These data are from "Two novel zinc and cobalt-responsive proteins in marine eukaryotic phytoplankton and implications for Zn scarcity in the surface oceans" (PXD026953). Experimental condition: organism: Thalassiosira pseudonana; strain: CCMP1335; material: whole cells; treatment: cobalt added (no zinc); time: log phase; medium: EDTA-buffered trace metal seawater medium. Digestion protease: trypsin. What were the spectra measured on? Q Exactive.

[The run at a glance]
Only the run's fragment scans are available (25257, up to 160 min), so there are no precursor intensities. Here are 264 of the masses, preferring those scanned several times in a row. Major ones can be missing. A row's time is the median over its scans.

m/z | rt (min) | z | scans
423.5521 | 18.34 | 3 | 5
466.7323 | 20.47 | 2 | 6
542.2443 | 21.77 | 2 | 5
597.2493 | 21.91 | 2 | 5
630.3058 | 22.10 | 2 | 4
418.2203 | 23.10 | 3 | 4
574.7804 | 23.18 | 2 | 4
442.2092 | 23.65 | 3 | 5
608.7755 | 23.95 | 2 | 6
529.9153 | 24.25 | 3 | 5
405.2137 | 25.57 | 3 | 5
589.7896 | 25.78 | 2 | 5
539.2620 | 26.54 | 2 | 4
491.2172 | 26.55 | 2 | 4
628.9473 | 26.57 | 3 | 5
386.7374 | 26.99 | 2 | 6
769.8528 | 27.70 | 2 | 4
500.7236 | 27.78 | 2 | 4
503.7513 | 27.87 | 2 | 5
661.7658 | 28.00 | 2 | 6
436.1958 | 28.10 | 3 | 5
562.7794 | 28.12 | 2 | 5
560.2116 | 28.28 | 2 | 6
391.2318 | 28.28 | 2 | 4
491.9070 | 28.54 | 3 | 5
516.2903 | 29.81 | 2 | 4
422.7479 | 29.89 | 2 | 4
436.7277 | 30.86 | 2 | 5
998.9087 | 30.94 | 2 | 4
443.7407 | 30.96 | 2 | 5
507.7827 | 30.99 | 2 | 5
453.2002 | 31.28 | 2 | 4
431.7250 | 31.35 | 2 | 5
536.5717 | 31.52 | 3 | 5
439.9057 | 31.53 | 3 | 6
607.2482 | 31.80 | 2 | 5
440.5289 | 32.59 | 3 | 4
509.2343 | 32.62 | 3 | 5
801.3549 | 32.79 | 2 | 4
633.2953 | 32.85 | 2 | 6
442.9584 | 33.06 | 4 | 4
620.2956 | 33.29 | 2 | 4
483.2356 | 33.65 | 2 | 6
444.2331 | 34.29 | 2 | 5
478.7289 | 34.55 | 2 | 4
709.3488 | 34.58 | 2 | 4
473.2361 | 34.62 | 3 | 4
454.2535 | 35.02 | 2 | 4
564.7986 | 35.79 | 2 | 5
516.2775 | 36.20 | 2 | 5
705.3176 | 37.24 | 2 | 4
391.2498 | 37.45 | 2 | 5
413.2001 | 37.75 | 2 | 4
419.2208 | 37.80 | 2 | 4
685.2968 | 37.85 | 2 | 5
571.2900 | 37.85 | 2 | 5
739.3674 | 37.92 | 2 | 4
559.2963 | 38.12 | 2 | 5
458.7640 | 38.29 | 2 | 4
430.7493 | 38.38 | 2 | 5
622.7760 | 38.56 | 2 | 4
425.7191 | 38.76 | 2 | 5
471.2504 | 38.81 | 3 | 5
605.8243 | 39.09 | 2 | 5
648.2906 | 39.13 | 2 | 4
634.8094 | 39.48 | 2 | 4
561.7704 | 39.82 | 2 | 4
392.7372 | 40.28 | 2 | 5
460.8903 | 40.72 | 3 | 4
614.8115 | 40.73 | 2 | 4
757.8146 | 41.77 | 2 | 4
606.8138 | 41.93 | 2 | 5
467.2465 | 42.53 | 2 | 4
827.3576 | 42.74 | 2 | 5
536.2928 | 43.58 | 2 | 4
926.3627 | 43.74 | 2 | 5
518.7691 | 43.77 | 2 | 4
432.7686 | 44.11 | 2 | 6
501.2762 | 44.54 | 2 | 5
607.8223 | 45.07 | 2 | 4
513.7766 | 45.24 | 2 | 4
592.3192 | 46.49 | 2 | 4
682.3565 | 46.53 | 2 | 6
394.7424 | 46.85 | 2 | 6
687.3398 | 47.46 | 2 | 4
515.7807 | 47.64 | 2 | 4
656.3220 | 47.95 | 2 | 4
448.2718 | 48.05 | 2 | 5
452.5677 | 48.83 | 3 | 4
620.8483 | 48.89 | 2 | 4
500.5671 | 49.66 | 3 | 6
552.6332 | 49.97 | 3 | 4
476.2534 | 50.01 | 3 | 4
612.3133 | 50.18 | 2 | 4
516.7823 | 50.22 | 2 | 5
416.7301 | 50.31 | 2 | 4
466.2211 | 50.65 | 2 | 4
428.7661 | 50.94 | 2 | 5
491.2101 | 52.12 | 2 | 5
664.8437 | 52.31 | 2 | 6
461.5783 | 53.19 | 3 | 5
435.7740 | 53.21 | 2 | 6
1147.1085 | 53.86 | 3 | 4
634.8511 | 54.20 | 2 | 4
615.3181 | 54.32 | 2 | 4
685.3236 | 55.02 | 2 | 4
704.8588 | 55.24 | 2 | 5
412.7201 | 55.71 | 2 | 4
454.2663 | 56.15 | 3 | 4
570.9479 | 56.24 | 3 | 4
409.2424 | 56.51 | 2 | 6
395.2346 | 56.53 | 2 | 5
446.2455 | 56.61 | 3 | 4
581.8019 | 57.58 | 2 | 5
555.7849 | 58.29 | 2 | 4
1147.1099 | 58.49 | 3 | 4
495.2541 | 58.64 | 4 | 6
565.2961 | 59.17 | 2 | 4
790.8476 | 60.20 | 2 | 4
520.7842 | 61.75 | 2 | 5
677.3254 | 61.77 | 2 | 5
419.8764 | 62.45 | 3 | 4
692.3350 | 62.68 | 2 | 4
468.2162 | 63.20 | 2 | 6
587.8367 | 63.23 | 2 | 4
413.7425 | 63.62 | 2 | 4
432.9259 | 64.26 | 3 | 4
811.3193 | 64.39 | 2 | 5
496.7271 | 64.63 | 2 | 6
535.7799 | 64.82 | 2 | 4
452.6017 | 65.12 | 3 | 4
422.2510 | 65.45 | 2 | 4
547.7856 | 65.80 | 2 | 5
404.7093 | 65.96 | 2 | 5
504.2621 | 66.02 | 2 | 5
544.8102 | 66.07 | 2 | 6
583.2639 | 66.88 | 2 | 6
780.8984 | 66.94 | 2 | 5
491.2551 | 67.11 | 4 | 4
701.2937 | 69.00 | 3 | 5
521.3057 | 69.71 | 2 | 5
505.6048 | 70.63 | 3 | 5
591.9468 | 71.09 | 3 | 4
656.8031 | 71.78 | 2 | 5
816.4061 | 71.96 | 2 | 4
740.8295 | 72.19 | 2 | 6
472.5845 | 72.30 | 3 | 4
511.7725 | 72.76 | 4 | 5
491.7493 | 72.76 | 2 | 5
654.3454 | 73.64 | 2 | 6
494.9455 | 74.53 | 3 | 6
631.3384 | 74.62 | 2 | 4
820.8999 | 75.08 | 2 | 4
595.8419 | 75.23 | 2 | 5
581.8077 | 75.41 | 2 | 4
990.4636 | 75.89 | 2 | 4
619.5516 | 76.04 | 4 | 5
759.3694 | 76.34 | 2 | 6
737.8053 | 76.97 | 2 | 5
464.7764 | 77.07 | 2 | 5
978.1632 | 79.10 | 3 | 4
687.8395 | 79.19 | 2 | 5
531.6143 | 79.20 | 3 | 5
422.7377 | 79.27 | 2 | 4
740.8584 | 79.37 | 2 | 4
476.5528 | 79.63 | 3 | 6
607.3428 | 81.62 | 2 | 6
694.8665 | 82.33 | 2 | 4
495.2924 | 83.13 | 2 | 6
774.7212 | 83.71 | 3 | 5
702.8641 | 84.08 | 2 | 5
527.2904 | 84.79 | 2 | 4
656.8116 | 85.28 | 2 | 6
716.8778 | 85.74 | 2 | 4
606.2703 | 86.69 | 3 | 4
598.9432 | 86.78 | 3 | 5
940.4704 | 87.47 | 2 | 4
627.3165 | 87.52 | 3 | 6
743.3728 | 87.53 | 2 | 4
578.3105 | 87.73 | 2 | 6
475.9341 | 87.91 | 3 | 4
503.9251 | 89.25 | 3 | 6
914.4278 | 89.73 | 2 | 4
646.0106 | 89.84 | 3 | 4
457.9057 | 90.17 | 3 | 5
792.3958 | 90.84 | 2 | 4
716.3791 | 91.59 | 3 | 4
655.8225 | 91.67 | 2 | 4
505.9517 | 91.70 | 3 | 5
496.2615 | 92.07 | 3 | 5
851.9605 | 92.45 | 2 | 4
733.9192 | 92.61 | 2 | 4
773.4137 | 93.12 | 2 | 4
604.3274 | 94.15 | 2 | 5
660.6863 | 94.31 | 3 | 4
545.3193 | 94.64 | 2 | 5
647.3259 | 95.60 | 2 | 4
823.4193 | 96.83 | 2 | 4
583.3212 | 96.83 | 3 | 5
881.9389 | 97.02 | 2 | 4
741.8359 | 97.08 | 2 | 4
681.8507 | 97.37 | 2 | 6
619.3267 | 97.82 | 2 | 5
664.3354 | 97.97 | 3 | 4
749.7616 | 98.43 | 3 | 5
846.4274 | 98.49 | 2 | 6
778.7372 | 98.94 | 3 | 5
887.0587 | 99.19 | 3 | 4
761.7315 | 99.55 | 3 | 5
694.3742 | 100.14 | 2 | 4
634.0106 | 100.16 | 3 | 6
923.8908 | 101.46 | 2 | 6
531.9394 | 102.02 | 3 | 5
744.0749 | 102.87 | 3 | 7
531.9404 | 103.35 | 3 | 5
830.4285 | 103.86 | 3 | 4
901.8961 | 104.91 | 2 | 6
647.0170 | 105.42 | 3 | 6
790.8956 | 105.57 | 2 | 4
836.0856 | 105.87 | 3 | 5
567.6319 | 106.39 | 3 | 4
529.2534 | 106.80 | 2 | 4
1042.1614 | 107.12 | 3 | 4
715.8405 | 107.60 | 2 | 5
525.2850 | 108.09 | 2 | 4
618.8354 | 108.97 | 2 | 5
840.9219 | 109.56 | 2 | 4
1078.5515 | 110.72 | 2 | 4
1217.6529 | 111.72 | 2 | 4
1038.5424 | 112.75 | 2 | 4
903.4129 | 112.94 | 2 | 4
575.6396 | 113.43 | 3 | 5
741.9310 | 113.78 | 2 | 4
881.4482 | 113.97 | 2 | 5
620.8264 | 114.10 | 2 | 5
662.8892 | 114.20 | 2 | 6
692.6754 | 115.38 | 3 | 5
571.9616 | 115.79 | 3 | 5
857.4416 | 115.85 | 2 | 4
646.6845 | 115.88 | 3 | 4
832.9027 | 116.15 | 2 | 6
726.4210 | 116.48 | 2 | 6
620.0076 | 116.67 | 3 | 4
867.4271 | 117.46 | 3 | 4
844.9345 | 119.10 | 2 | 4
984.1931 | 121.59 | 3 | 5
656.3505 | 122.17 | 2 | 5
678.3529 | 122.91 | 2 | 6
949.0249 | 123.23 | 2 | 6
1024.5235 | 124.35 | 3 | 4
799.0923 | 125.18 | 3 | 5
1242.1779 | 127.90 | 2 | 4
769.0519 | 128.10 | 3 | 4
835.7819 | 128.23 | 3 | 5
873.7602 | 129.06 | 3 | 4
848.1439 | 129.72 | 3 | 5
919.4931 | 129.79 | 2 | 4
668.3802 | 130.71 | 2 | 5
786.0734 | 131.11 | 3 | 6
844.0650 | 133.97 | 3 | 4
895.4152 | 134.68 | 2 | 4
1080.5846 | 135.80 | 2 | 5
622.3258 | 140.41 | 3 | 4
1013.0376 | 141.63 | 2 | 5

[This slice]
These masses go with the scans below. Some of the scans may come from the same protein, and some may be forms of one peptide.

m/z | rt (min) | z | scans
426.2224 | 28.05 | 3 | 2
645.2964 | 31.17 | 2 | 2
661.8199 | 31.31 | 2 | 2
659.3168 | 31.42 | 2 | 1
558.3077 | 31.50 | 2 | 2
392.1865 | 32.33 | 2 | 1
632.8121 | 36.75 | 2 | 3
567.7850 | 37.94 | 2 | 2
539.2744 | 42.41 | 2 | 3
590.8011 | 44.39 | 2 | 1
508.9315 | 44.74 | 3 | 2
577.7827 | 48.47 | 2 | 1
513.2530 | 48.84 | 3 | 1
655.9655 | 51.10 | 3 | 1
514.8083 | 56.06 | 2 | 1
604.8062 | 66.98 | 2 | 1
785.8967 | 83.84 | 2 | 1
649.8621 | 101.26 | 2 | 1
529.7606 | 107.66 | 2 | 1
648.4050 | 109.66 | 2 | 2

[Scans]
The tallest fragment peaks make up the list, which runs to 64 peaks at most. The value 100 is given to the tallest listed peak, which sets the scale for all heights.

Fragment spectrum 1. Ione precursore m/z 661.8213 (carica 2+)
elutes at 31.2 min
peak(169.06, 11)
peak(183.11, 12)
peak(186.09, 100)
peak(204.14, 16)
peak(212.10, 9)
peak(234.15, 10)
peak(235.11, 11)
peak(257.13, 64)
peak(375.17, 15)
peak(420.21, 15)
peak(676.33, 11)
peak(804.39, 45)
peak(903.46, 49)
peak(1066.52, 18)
Plausible peptides:
1. ANAYVQNAASEGK (prob. 99%)
From: Small ribosomal subunit protein uS2c (rps2, A0T0Q8, Thalassiosira pseudonana)
Assigned peaks: 186.09 = b2, 257.13 = b3, 903.46 = y9, 804.39 = y8, 1066.52 = y10, 204.14 = y2, 420.21 = y4, 676.33 = y7, 169.06 = b2-17, 235.11 = AY internal

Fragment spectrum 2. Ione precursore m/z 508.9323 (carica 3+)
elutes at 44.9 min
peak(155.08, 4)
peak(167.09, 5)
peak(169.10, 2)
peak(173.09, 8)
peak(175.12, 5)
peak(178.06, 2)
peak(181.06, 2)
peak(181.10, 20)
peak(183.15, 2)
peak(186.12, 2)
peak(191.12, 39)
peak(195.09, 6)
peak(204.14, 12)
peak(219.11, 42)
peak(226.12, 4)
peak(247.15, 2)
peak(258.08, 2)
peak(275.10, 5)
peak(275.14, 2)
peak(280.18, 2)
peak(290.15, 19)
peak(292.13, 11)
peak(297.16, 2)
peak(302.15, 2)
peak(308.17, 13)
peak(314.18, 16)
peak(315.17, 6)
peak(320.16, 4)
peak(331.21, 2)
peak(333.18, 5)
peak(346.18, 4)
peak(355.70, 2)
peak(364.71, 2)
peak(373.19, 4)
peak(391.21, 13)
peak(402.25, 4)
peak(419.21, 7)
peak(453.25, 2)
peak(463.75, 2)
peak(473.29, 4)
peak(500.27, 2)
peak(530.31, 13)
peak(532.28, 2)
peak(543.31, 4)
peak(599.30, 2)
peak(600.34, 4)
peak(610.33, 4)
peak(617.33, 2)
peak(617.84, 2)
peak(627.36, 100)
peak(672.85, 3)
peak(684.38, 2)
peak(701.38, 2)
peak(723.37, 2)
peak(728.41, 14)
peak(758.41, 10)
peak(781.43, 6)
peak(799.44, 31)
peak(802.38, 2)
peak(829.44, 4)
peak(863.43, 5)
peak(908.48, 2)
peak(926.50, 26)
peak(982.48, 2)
Plausible peptides:
1. YQIGHPAGTGPIEGK (prob. 99%)
From: Cytochrome b561 bacterial/Ni-hydrogenase domain-containing protein (THAPSDRAFT_9405, B8CB86, Thalassiosira pseudonana)
Assigned peaks: 926.50 = y10, 308.17 = IGH internal, 204.14 = y2, 292.13 = b2, 758.41 = y8, 315.17 = y3-18, 333.18 = y3, 275.10 = b2-17, 167.09 = y3^2, 829.44 = y9, 600.34 = y6, 226.12 = PAG internal, 543.31 = y5, 672.85 = y14-17^2, 186.12 = y2-18, 908.48 = y10-18, 617.84 = y13^2 isotope, 617.33 = y13^2, 463.75 = y10^2, 599.30 = b5, 532.28 = y11^2, 701.38 = y7, 982.48 = b10

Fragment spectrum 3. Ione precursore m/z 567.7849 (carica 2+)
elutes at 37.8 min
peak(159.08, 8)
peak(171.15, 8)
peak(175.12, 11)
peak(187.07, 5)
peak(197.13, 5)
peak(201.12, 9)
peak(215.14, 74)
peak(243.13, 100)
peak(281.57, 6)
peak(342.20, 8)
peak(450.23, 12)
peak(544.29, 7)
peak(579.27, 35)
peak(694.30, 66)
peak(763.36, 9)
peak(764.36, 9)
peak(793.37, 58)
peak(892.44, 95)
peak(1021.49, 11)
Plausible peptides:
1. IEVVDESTSR (prob. 99%)
From: Uncharacterized protein (THAPSDRAFT_2660, B8BV03, Thalassiosira pseudonana)
Assigned peaks: 243.13 = b2, 892.44 = y8, 215.14 = a2, 694.30 = y6, 793.37 = y7, 579.27 = y5, 450.23 = y4, 1021.49 = y9, 175.12 = y1, 342.20 = b3

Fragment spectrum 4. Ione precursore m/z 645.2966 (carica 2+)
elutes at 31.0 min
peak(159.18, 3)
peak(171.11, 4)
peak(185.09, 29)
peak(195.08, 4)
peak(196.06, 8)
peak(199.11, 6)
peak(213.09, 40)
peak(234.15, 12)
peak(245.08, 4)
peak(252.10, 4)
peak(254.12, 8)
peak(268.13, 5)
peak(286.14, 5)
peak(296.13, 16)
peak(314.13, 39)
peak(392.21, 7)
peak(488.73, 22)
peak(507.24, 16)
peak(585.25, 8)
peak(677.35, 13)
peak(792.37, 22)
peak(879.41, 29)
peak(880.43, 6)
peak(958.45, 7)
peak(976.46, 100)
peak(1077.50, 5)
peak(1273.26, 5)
Plausible peptides:
1. DPTPSDGIDSASK (prob. 99%)
From: EamA domain-containing protein (THAPSDRAFT_55, B8C2I1, Thalassiosira pseudonana)
Assigned peaks: 976.46 = y10, 213.09 = b2, 314.13 = b3, 879.41 = y9, 185.09 = a2, 792.37 = y8, 488.73 = y10^2, 296.13 = b3-18, 507.24 = y5, 677.35 = y7, 234.15 = y2, 585.25 = PSDGID internal, 392.21 = y4, 958.45 = y10-18, 199.11 = PT internal, 1077.50 = y11, 286.14 = a3, 171.11 = GI internal, 195.08 = b2-18

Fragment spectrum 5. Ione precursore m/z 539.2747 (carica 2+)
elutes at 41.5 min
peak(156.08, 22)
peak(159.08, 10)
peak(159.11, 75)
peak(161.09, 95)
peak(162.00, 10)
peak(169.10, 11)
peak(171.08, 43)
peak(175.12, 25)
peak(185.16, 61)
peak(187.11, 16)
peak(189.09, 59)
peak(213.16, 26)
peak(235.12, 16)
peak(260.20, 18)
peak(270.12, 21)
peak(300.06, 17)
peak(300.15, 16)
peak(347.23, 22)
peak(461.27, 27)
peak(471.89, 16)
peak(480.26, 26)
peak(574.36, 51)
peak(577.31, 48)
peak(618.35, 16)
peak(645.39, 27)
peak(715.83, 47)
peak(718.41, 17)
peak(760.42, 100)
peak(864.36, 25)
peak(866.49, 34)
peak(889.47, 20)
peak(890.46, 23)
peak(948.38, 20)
Plausible peptides:
1. TSEDAINSIK (prob. 99%)
From: Thiazole synthase (thiG, A0T103, Thalassiosira pseudonana)
Assigned peaks: 760.42 = y7, 161.09 = a2, 189.09 = b2, 574.36 = y5, 171.08 = b2-18, 645.39 = y6, 461.27 = y4, 890.46 = y8 isotope, 347.23 = y3, 889.47 = y8, 260.20 = y2, 300.15 = DAI internal

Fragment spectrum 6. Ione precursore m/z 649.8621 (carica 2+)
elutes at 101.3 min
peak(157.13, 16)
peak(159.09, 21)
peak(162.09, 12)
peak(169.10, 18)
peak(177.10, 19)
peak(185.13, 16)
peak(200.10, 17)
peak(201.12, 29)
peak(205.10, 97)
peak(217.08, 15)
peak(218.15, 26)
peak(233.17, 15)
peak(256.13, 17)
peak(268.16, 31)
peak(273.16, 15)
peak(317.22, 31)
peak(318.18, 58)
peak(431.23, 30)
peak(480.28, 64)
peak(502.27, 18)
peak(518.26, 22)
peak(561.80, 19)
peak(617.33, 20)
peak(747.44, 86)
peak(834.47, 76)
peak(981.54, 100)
Plausible peptides:
1. FGIFSPAVYVAK (prob. 99%)
From: Uncharacterized protein (THAPSDRAFT_22396, B8C035, Thalassiosira pseudonana)
Assigned peaks: 981.54 = y9, 205.10 = b2, 747.44 = y7, 834.47 = y8, 480.28 = y4, 318.18 = b3, 268.16 = PAV internal, 317.22 = y3, 431.23 = PAVY internal, 201.12 = y2-17, 218.15 = y2, 177.10 = a2, 169.10 = PA internal, 256.13 = SPA internal

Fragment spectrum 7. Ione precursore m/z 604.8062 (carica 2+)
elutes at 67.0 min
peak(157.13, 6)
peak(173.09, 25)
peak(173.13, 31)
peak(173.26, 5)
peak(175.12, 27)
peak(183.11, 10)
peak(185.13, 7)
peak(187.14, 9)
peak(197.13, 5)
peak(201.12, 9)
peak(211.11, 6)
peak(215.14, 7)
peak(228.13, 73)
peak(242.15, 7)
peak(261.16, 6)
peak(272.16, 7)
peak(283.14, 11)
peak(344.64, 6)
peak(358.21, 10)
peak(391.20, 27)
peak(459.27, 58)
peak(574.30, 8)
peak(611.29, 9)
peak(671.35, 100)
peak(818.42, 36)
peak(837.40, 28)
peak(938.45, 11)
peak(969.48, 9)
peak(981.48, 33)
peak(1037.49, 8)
Plausible peptides:
1. LNYFPDGGVAR (prob. 50%)
2. INYFPDGGVAR (prob. 50%)
The sequence fits with Ile and with Leu.
From: Allantoicase-like protein (THAPSDRAFT_262034, B8C100, Thalassiosira pseudonana)
Assigned peaks for the first candidate: 671.35 = y7, 228.13 = b2, 459.27 = y5, 818.42 = y8, 981.48 = y9, 391.20 = b3, 175.12 = y1, 574.30 = y6, 211.11 = b2-17

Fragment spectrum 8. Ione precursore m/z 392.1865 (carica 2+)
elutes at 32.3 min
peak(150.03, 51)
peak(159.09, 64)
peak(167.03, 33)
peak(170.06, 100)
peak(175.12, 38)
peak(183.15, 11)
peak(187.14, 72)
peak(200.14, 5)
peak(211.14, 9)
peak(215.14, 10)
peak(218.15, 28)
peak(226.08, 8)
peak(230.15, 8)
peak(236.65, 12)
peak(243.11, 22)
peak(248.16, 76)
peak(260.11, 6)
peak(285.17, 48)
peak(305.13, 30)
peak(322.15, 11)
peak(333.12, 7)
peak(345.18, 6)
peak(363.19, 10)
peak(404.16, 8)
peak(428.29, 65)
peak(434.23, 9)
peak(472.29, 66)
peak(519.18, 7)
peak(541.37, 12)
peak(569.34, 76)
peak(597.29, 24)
Plausible peptides: unknown

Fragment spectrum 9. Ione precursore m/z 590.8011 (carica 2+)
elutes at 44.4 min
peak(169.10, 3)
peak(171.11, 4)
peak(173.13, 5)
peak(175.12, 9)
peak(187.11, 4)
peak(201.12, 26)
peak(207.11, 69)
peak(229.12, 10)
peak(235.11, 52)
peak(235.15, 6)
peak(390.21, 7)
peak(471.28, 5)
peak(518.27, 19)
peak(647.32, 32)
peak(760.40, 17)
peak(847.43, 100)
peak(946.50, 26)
Plausible peptides:
1. AYVSLEQSQR (prob. 99%)
From: Uncharacterized protein (THAPSDRAFT_25505, B8LDJ5, Thalassiosira pseudonana)
Assigned peaks: 847.43 = y7, 207.11 = a2, 235.11 = b2, 647.32 = y5, 946.50 = y8, 201.12 = SL internal, 518.27 = y4, 760.40 = y6, 175.12 = y1, 390.21 = y3, 173.13 = SL-28 internal, 187.11 = VS internal, 169.10 = VS-18 internal

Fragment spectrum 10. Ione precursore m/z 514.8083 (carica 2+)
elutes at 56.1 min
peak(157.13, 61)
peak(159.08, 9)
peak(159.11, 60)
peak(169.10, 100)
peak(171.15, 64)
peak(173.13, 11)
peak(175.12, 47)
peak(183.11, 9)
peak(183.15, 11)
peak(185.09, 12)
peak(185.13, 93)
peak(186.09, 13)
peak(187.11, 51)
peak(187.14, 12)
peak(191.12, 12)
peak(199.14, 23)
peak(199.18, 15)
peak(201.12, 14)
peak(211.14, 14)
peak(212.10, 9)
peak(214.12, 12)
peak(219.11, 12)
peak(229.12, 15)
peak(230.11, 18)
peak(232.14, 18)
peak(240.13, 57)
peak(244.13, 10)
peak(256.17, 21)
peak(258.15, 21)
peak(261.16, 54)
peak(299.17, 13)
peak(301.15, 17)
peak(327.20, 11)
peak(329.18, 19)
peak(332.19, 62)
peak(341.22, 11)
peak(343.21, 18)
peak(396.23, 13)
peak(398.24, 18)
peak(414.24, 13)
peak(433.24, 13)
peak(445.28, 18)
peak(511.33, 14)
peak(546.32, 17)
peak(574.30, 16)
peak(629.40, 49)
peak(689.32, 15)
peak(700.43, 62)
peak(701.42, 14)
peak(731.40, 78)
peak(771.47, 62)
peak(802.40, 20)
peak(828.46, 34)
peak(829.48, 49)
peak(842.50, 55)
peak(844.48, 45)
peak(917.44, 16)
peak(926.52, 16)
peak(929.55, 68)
Plausible peptides:
1. VSAAALALANK (prob. 99%)
From: Mitofilin (THAPSDRAFT_11175, B8LD99, Thalassiosira pseudonana)
Assigned peaks: 169.10 = b2-18, 185.13 = AL internal, 929.55 = y10, 332.19 = y3, 700.43 = y7, 771.47 = y8, 157.13 = AL-28 internal, 159.11 = a2, 240.13 = b3-18, 842.50 = y9, 261.16 = y2, 187.11 = b2, 629.40 = y6, 256.17 = AAL internal, 258.15 = b3, 329.18 = b4, 445.28 = y4, 230.11 = SAA internal, 301.15 = SAAA internal, 299.17 = LAN internal, 186.09 = AN internal, 214.12 = AAA internal, 327.20 = AAAL internal, 244.13 = y2-17, 212.10 = SAA-18 internal, 159.08 = SA internal

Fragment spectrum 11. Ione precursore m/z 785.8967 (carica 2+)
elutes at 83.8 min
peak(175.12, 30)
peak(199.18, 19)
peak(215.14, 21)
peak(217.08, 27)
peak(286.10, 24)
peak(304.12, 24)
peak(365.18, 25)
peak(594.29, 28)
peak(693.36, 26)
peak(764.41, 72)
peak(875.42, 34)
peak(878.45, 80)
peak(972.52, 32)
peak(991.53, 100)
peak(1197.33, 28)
Plausible peptides:
1. TDSYLLNAVYQQR (prob. 99%)
From: Inward rectifier potassium channel C-terminal domain-containing protein (THAPSDRAFT_21089, B8BSL6, Thalassiosira pseudonana)
Assigned peaks: 991.53 = y8, 878.45 = y7, 764.41 = y6, 175.12 = y1, 594.29 = y4, 217.08 = b2, 693.36 = y5, 304.12 = b3, 286.10 = b3-18

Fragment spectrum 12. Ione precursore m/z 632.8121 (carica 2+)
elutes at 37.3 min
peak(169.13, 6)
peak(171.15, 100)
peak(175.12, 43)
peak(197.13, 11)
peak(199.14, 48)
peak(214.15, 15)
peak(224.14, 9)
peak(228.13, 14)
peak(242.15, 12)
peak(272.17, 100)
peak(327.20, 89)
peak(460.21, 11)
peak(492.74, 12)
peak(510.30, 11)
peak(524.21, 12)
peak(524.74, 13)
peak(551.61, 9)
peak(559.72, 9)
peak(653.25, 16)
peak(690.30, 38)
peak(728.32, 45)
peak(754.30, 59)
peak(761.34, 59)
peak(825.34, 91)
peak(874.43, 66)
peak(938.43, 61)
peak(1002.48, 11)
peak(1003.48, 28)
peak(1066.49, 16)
Plausible peptides:
1. VVQLATEM[+15.9949]SDR (prob. 99%)
From: Mitofilin (THAPSDRAFT_11175, B8LD99, Thalassiosira pseudonana)
Assigned peaks: 171.15 = a2, 825.34 = y7, 327.20 = b3, 874.43 = y8-64, 938.43 = y8, 754.30 = y6, 761.34 = y7-64, 199.14 = b2, 175.12 = y1, 690.30 = y6-64, 653.25 = y5, 1066.49 = y9, 214.15 = QL-28 internal, 228.13 = VQ internal, 524.74 = y9-18^2, 524.21 = y4, 242.15 = QL internal, 1002.48 = y9-64, 460.21 = y4-64

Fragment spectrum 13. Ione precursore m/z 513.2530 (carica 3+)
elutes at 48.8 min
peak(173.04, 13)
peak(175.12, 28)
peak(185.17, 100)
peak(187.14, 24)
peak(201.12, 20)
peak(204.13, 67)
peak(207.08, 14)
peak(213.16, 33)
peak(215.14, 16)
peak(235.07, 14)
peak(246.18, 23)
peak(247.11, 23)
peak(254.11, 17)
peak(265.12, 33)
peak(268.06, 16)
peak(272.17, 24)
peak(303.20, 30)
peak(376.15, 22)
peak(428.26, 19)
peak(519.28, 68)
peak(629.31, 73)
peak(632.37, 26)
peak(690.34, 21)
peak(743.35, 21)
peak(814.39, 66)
Plausible peptides: none found

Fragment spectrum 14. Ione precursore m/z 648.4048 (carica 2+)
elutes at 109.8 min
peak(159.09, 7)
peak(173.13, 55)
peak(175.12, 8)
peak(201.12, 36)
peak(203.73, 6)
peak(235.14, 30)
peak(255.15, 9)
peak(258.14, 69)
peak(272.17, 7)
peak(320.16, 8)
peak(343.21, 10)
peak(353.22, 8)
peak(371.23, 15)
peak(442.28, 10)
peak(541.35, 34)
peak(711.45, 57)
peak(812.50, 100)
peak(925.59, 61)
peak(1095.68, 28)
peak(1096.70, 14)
Plausible peptides:
1. SLGLLTGLVVAPR (prob. 99%)
From: Cytochrome b561 bacterial/Ni-hydrogenase domain-containing protein (THAPSDRAFT_9405, B8CB86, Thalassiosira pseudonana)
Assigned peaks: 812.50 = y8, 258.14 = b3, 925.59 = y9, 711.45 = y7, 173.13 = a2, 201.12 = b2, 541.35 = y5, 1095.68 = y11, 371.23 = b4, 343.21 = y3, 442.28 = y4, 255.15 = y2-17, 175.12 = y1, 353.22 = b4-18, 272.17 = y2

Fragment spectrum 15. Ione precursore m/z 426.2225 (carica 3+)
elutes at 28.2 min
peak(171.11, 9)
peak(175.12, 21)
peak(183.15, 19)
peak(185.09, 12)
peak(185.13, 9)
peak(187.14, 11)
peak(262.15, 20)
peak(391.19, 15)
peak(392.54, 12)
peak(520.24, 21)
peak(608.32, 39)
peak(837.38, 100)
Plausible peptides:
1. TPLKPGYEESR (prob. 98%)
From: Allantoicase-like protein (THAPSDRAFT_262034, B8C100, Thalassiosira pseudonana)
Assigned peaks: 837.38 = y7, 175.12 = y1, 520.24 = y4, 262.15 = y2, 391.19 = y3, 392.54 = y10^3, 171.11 = a2

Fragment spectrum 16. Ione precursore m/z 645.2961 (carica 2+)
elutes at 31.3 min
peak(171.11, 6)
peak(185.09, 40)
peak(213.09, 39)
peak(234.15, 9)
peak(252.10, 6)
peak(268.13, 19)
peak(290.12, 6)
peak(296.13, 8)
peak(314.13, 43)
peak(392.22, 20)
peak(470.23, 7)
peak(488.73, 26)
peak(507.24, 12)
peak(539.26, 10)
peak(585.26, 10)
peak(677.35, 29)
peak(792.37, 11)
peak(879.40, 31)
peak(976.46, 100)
The same precursor as scan 4 and at about the same time. The peaks in common include scan 4's y2, y4, y5, y7, y8, y9, y10 and y10^2.
Plausible peptides:
1. DPTPSDGIDSASK (prob. 99%)
From: EamA domain-containing protein (THAPSDRAFT_55, B8C2I1, Thalassiosira pseudonana)
Assigned peaks: 976.46 = y10, 314.13 = b3, 185.09 = a2, 213.09 = b2, 879.40 = y9, 677.35 = y7, 488.73 = y10^2, 392.22 = y4, 507.24 = y5, 792.37 = y8, 539.26 = y11^2, 234.15 = y2, 296.13 = b3-18, 470.23 = PSDGI internal, 171.11 = GI internal

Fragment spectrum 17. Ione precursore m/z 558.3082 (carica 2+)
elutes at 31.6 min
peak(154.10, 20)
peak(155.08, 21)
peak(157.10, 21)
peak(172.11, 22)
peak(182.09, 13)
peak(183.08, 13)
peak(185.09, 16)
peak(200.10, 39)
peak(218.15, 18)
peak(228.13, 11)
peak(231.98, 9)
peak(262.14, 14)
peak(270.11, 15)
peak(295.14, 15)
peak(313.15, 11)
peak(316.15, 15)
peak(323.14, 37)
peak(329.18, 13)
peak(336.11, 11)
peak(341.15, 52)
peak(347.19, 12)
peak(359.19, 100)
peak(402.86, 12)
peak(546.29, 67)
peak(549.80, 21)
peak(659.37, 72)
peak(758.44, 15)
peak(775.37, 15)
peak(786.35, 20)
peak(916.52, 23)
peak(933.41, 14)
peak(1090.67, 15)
Plausible peptides:
1. QASAVIAQEAK (prob. 99%)
From: Small ribosomal subunit protein uS2c (rps2, A0T0Q8, Thalassiosira pseudonana)
Assigned peaks: 659.37 = y6, 546.29 = y5, 341.15 = b4-17, 200.10 = b2, 916.52 = y9, 172.11 = a2, 549.80 = precursor-17^2, 218.15 = y2, 758.44 = y7, 270.11 = b3-17, 183.08 = b2-17, 182.09 = b2-18, 329.18 = y3-18, 347.19 = y3

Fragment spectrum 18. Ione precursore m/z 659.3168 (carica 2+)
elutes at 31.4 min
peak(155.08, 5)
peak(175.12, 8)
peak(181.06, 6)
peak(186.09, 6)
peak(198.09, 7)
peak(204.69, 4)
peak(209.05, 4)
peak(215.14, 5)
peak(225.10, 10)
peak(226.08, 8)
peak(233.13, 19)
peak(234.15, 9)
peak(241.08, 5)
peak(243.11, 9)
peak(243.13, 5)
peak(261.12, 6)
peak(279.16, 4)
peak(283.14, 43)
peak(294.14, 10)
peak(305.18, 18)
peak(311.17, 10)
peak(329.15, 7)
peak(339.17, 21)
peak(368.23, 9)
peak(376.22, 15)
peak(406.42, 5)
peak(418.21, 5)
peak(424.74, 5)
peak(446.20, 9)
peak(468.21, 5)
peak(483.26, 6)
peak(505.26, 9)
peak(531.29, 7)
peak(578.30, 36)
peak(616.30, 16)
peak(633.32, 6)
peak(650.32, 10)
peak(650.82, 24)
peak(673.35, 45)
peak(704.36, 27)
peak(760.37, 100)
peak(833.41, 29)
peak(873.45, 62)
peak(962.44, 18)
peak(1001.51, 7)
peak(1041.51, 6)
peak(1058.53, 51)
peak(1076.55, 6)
Plausible peptides:
1. QNLEEAQEAASK (prob. 99%)
From: Mitofilin (THAPSDRAFT_11175, B8LD99, Thalassiosira pseudonana)
Assigned peaks: 833.41 = y8, 704.36 = y7, 339.17 = b3-17, 305.18 = y3, 962.44 = y9, 376.22 = y4, 225.10 = b2-18, 650.32 = precursor-18^2, 234.15 = y2, 243.11 = b2, 505.26 = y5, 226.08 = b2-17, 329.15 = EAQ internal, 633.32 = y6, 468.21 = b4-17

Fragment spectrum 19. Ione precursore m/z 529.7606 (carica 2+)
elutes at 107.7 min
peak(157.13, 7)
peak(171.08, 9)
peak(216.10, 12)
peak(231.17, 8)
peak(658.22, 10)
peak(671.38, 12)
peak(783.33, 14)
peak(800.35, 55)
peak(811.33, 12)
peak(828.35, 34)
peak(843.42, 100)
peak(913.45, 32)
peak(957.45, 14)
Plausible peptides:
1. TNGDTLGFLV plus a sodium ion in place of a proton (+21.982 Da), site not determined (prob. 40%)
2. another sequence or form (prob. 60%)
From: Uncharacterized protein (THAPSDRAFT_22396, B8C035, Thalassiosira pseudonana), if the peptide is right
Assigned peaks: 843.42 = y8, 828.35 = b8, 811.33 = b8-17, 216.10 = b2, 231.17 = y2

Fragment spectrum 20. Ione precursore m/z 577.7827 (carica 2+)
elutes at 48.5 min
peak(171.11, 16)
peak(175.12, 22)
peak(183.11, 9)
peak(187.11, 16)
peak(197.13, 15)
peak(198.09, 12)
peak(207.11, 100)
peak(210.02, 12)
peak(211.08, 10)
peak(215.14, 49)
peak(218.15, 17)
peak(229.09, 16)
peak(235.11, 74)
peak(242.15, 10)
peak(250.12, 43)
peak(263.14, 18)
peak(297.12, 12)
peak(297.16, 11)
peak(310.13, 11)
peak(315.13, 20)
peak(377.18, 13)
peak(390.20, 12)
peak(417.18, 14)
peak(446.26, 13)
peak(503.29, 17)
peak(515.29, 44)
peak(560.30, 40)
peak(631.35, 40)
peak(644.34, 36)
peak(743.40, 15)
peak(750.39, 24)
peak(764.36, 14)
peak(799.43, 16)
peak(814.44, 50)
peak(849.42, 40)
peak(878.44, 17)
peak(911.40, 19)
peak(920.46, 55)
Plausible peptides:
1. YAASMAGLQDK (prob. 90%)
From: Mitofilin (THAPSDRAFT_11175, B8LD99, Thalassiosira pseudonana)
Assigned peaks: 207.11 = a2, 235.11 = b2, 920.46 = y9, 631.35 = y6, 560.30 = y5, 849.42 = y8, 503.29 = y4, 390.20 = y3, 242.15 = AGL internal

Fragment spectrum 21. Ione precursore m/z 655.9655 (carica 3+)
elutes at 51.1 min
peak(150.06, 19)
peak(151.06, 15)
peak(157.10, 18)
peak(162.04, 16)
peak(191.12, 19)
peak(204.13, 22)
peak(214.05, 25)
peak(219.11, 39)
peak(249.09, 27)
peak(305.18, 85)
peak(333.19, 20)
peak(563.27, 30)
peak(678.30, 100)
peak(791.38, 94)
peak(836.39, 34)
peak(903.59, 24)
Plausible peptides:
1. TM[+15.9949]M[+15.9949]SLHGTNGLIDEETGK (prob. 90%)
From: EamA domain-containing protein (THAPSDRAFT_55, B8C2I1, Thalassiosira pseudonana)
Assigned peaks: 678.30 = y6, 791.38 = y7, 305.18 = y3, 563.27 = y5, 249.09 = b2, 204.13 = y2

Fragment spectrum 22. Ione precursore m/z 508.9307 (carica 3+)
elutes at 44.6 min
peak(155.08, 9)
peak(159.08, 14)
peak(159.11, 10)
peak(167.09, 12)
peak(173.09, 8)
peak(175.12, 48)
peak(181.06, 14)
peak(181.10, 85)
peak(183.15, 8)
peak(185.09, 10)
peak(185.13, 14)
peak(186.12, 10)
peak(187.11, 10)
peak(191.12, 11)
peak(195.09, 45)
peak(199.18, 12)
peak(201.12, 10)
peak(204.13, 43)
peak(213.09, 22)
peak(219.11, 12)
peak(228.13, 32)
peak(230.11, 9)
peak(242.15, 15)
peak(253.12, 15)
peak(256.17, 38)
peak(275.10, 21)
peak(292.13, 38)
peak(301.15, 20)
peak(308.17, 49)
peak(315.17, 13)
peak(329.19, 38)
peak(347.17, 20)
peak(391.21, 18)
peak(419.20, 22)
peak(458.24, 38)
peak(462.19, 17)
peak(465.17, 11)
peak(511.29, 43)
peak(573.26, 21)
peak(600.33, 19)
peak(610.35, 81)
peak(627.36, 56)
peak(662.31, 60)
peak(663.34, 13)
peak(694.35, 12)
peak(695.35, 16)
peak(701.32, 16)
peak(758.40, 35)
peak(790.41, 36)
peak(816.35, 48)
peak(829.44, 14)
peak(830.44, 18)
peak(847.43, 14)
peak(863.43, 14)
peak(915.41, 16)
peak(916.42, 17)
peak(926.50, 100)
Same precursor as scan 2 and at about the same time. Recurring here: scan 2's b2, y2, y3^2, y6, y8, y9 and y10.
Plausible peptides:
1. YQIGHPAGTGPIEGK (prob. 99%)
From: Cytochrome b561 bacterial/Ni-hydrogenase domain-containing protein (THAPSDRAFT_9405, B8CB86, Thalassiosira pseudonana)
Assigned peaks: 926.50 = y10, 308.17 = IGH internal, 204.13 = y2, 292.13 = b2, 758.40 = y8, 275.10 = b2-17, 600.33 = y6, 829.44 = y9, 315.17 = y3-18, 167.09 = y3^2, 187.11 = y2-17, 186.12 = y2-18

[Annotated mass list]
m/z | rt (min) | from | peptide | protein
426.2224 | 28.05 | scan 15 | TPLKPGYEESR | Allantoicase-like protein (B8C100)
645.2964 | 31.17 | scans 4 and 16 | DPTPSDGIDSASK | EamA domain-containing protein (B8C2I1)
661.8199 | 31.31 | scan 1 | ANAYVQNAASEGK | rps2
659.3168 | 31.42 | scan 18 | QNLEEAQEAASK | Mitofilin (B8LD99)
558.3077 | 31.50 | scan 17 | QASAVIAQEAK | rps2
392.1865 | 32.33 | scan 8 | unknown | -
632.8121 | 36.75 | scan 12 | VVQLATEM[+15.9949]SDR | Mitofilin (B8LD99)
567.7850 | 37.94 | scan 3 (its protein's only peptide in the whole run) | IEVVDESTSR | Uncharacterized protein (B8BV03) (rests on one peptide)
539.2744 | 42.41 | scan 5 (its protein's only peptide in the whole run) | TSEDAINSIK | thiG (rests on one peptide)
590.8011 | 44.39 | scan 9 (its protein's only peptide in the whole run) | AYVSLEQSQR | Uncharacterized protein (B8LDJ5) (rests on one peptide)
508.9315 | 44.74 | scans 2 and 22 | YQIGHPAGTGPIEGK | Cytochrome b561 bacterial/Ni-hydrogenase domain-containing protein (B8CB86)
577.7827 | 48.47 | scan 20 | YAASMAGLQDK | Mitofilin (B8LD99)
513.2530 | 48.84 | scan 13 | unknown | -
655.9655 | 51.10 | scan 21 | TM[+15.9949]M[+15.9949]SLHGTNGLIDEETGK | EamA domain-containing protein (B8C2I1)
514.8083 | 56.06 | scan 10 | VSAAALALANK | Mitofilin (B8LD99)
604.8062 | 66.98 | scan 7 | LNYFPDGGVAR (I or L uncertain) | Allantoicase-like protein (B8C100)
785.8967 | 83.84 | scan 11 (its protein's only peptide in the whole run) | TDSYLLNAVYQQR | Inward rectifier potassium channel C-terminal domain-containing protein (B8BSL6) (rests on one peptide)
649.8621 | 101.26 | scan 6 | FGIFSPAVYVAK | Uncharacterized protein (B8C035)
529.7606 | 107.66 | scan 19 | TNGDTLGFLV, carrying a sodium ion in place of a proton (+21.982 Da) at an undetermined site (only a guess) | Uncharacterized protein (B8C035), if the peptide is right
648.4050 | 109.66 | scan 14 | SLGLLTGLVVAPR | Cytochrome b561 bacterial/Ni-hydrogenase domain-containing protein (B8CB86)

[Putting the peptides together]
- Scans 1 and 17: 2 peptides of Small ribosomal subunit protein uS2c (rps2, A0T0Q8, Thalassiosira pseudonana). These scans cover residues 53-65 and 75-85 of its 227 residues.
- Scans 2, 14 and 22: 2 peptides of Cytochrome b561 bacterial/Ni-hydrogenase domain-containing protein (THAPSDRAFT_9405, B8CB86, Thalassiosira pseudonana). These scans cover residues 49-61 and 72-86 of its 188 residues.
- Scans 4, 16 and 21: 2 peptides of EamA domain-containing protein (THAPSDRAFT_55, B8C2I1, Thalassiosira pseudonana). These scans cover residues 34-51 and 120-132 of its 472 residues.
- Scans 7 and 15: 2 peptides of Allantoicase-like protein (THAPSDRAFT_262034, B8C100, Thalassiosira pseudonana). These scans cover residues 148-158 and 183-193 of its 414 residues.
- Scans 10, 12, 18 and 20: 4 peptides of Mitofilin (THAPSDRAFT_11175, B8LD99, Thalassiosira pseudonana). These scans cover residues 223-234, 305-315, 435-445 and 469-479 of its 648 residues.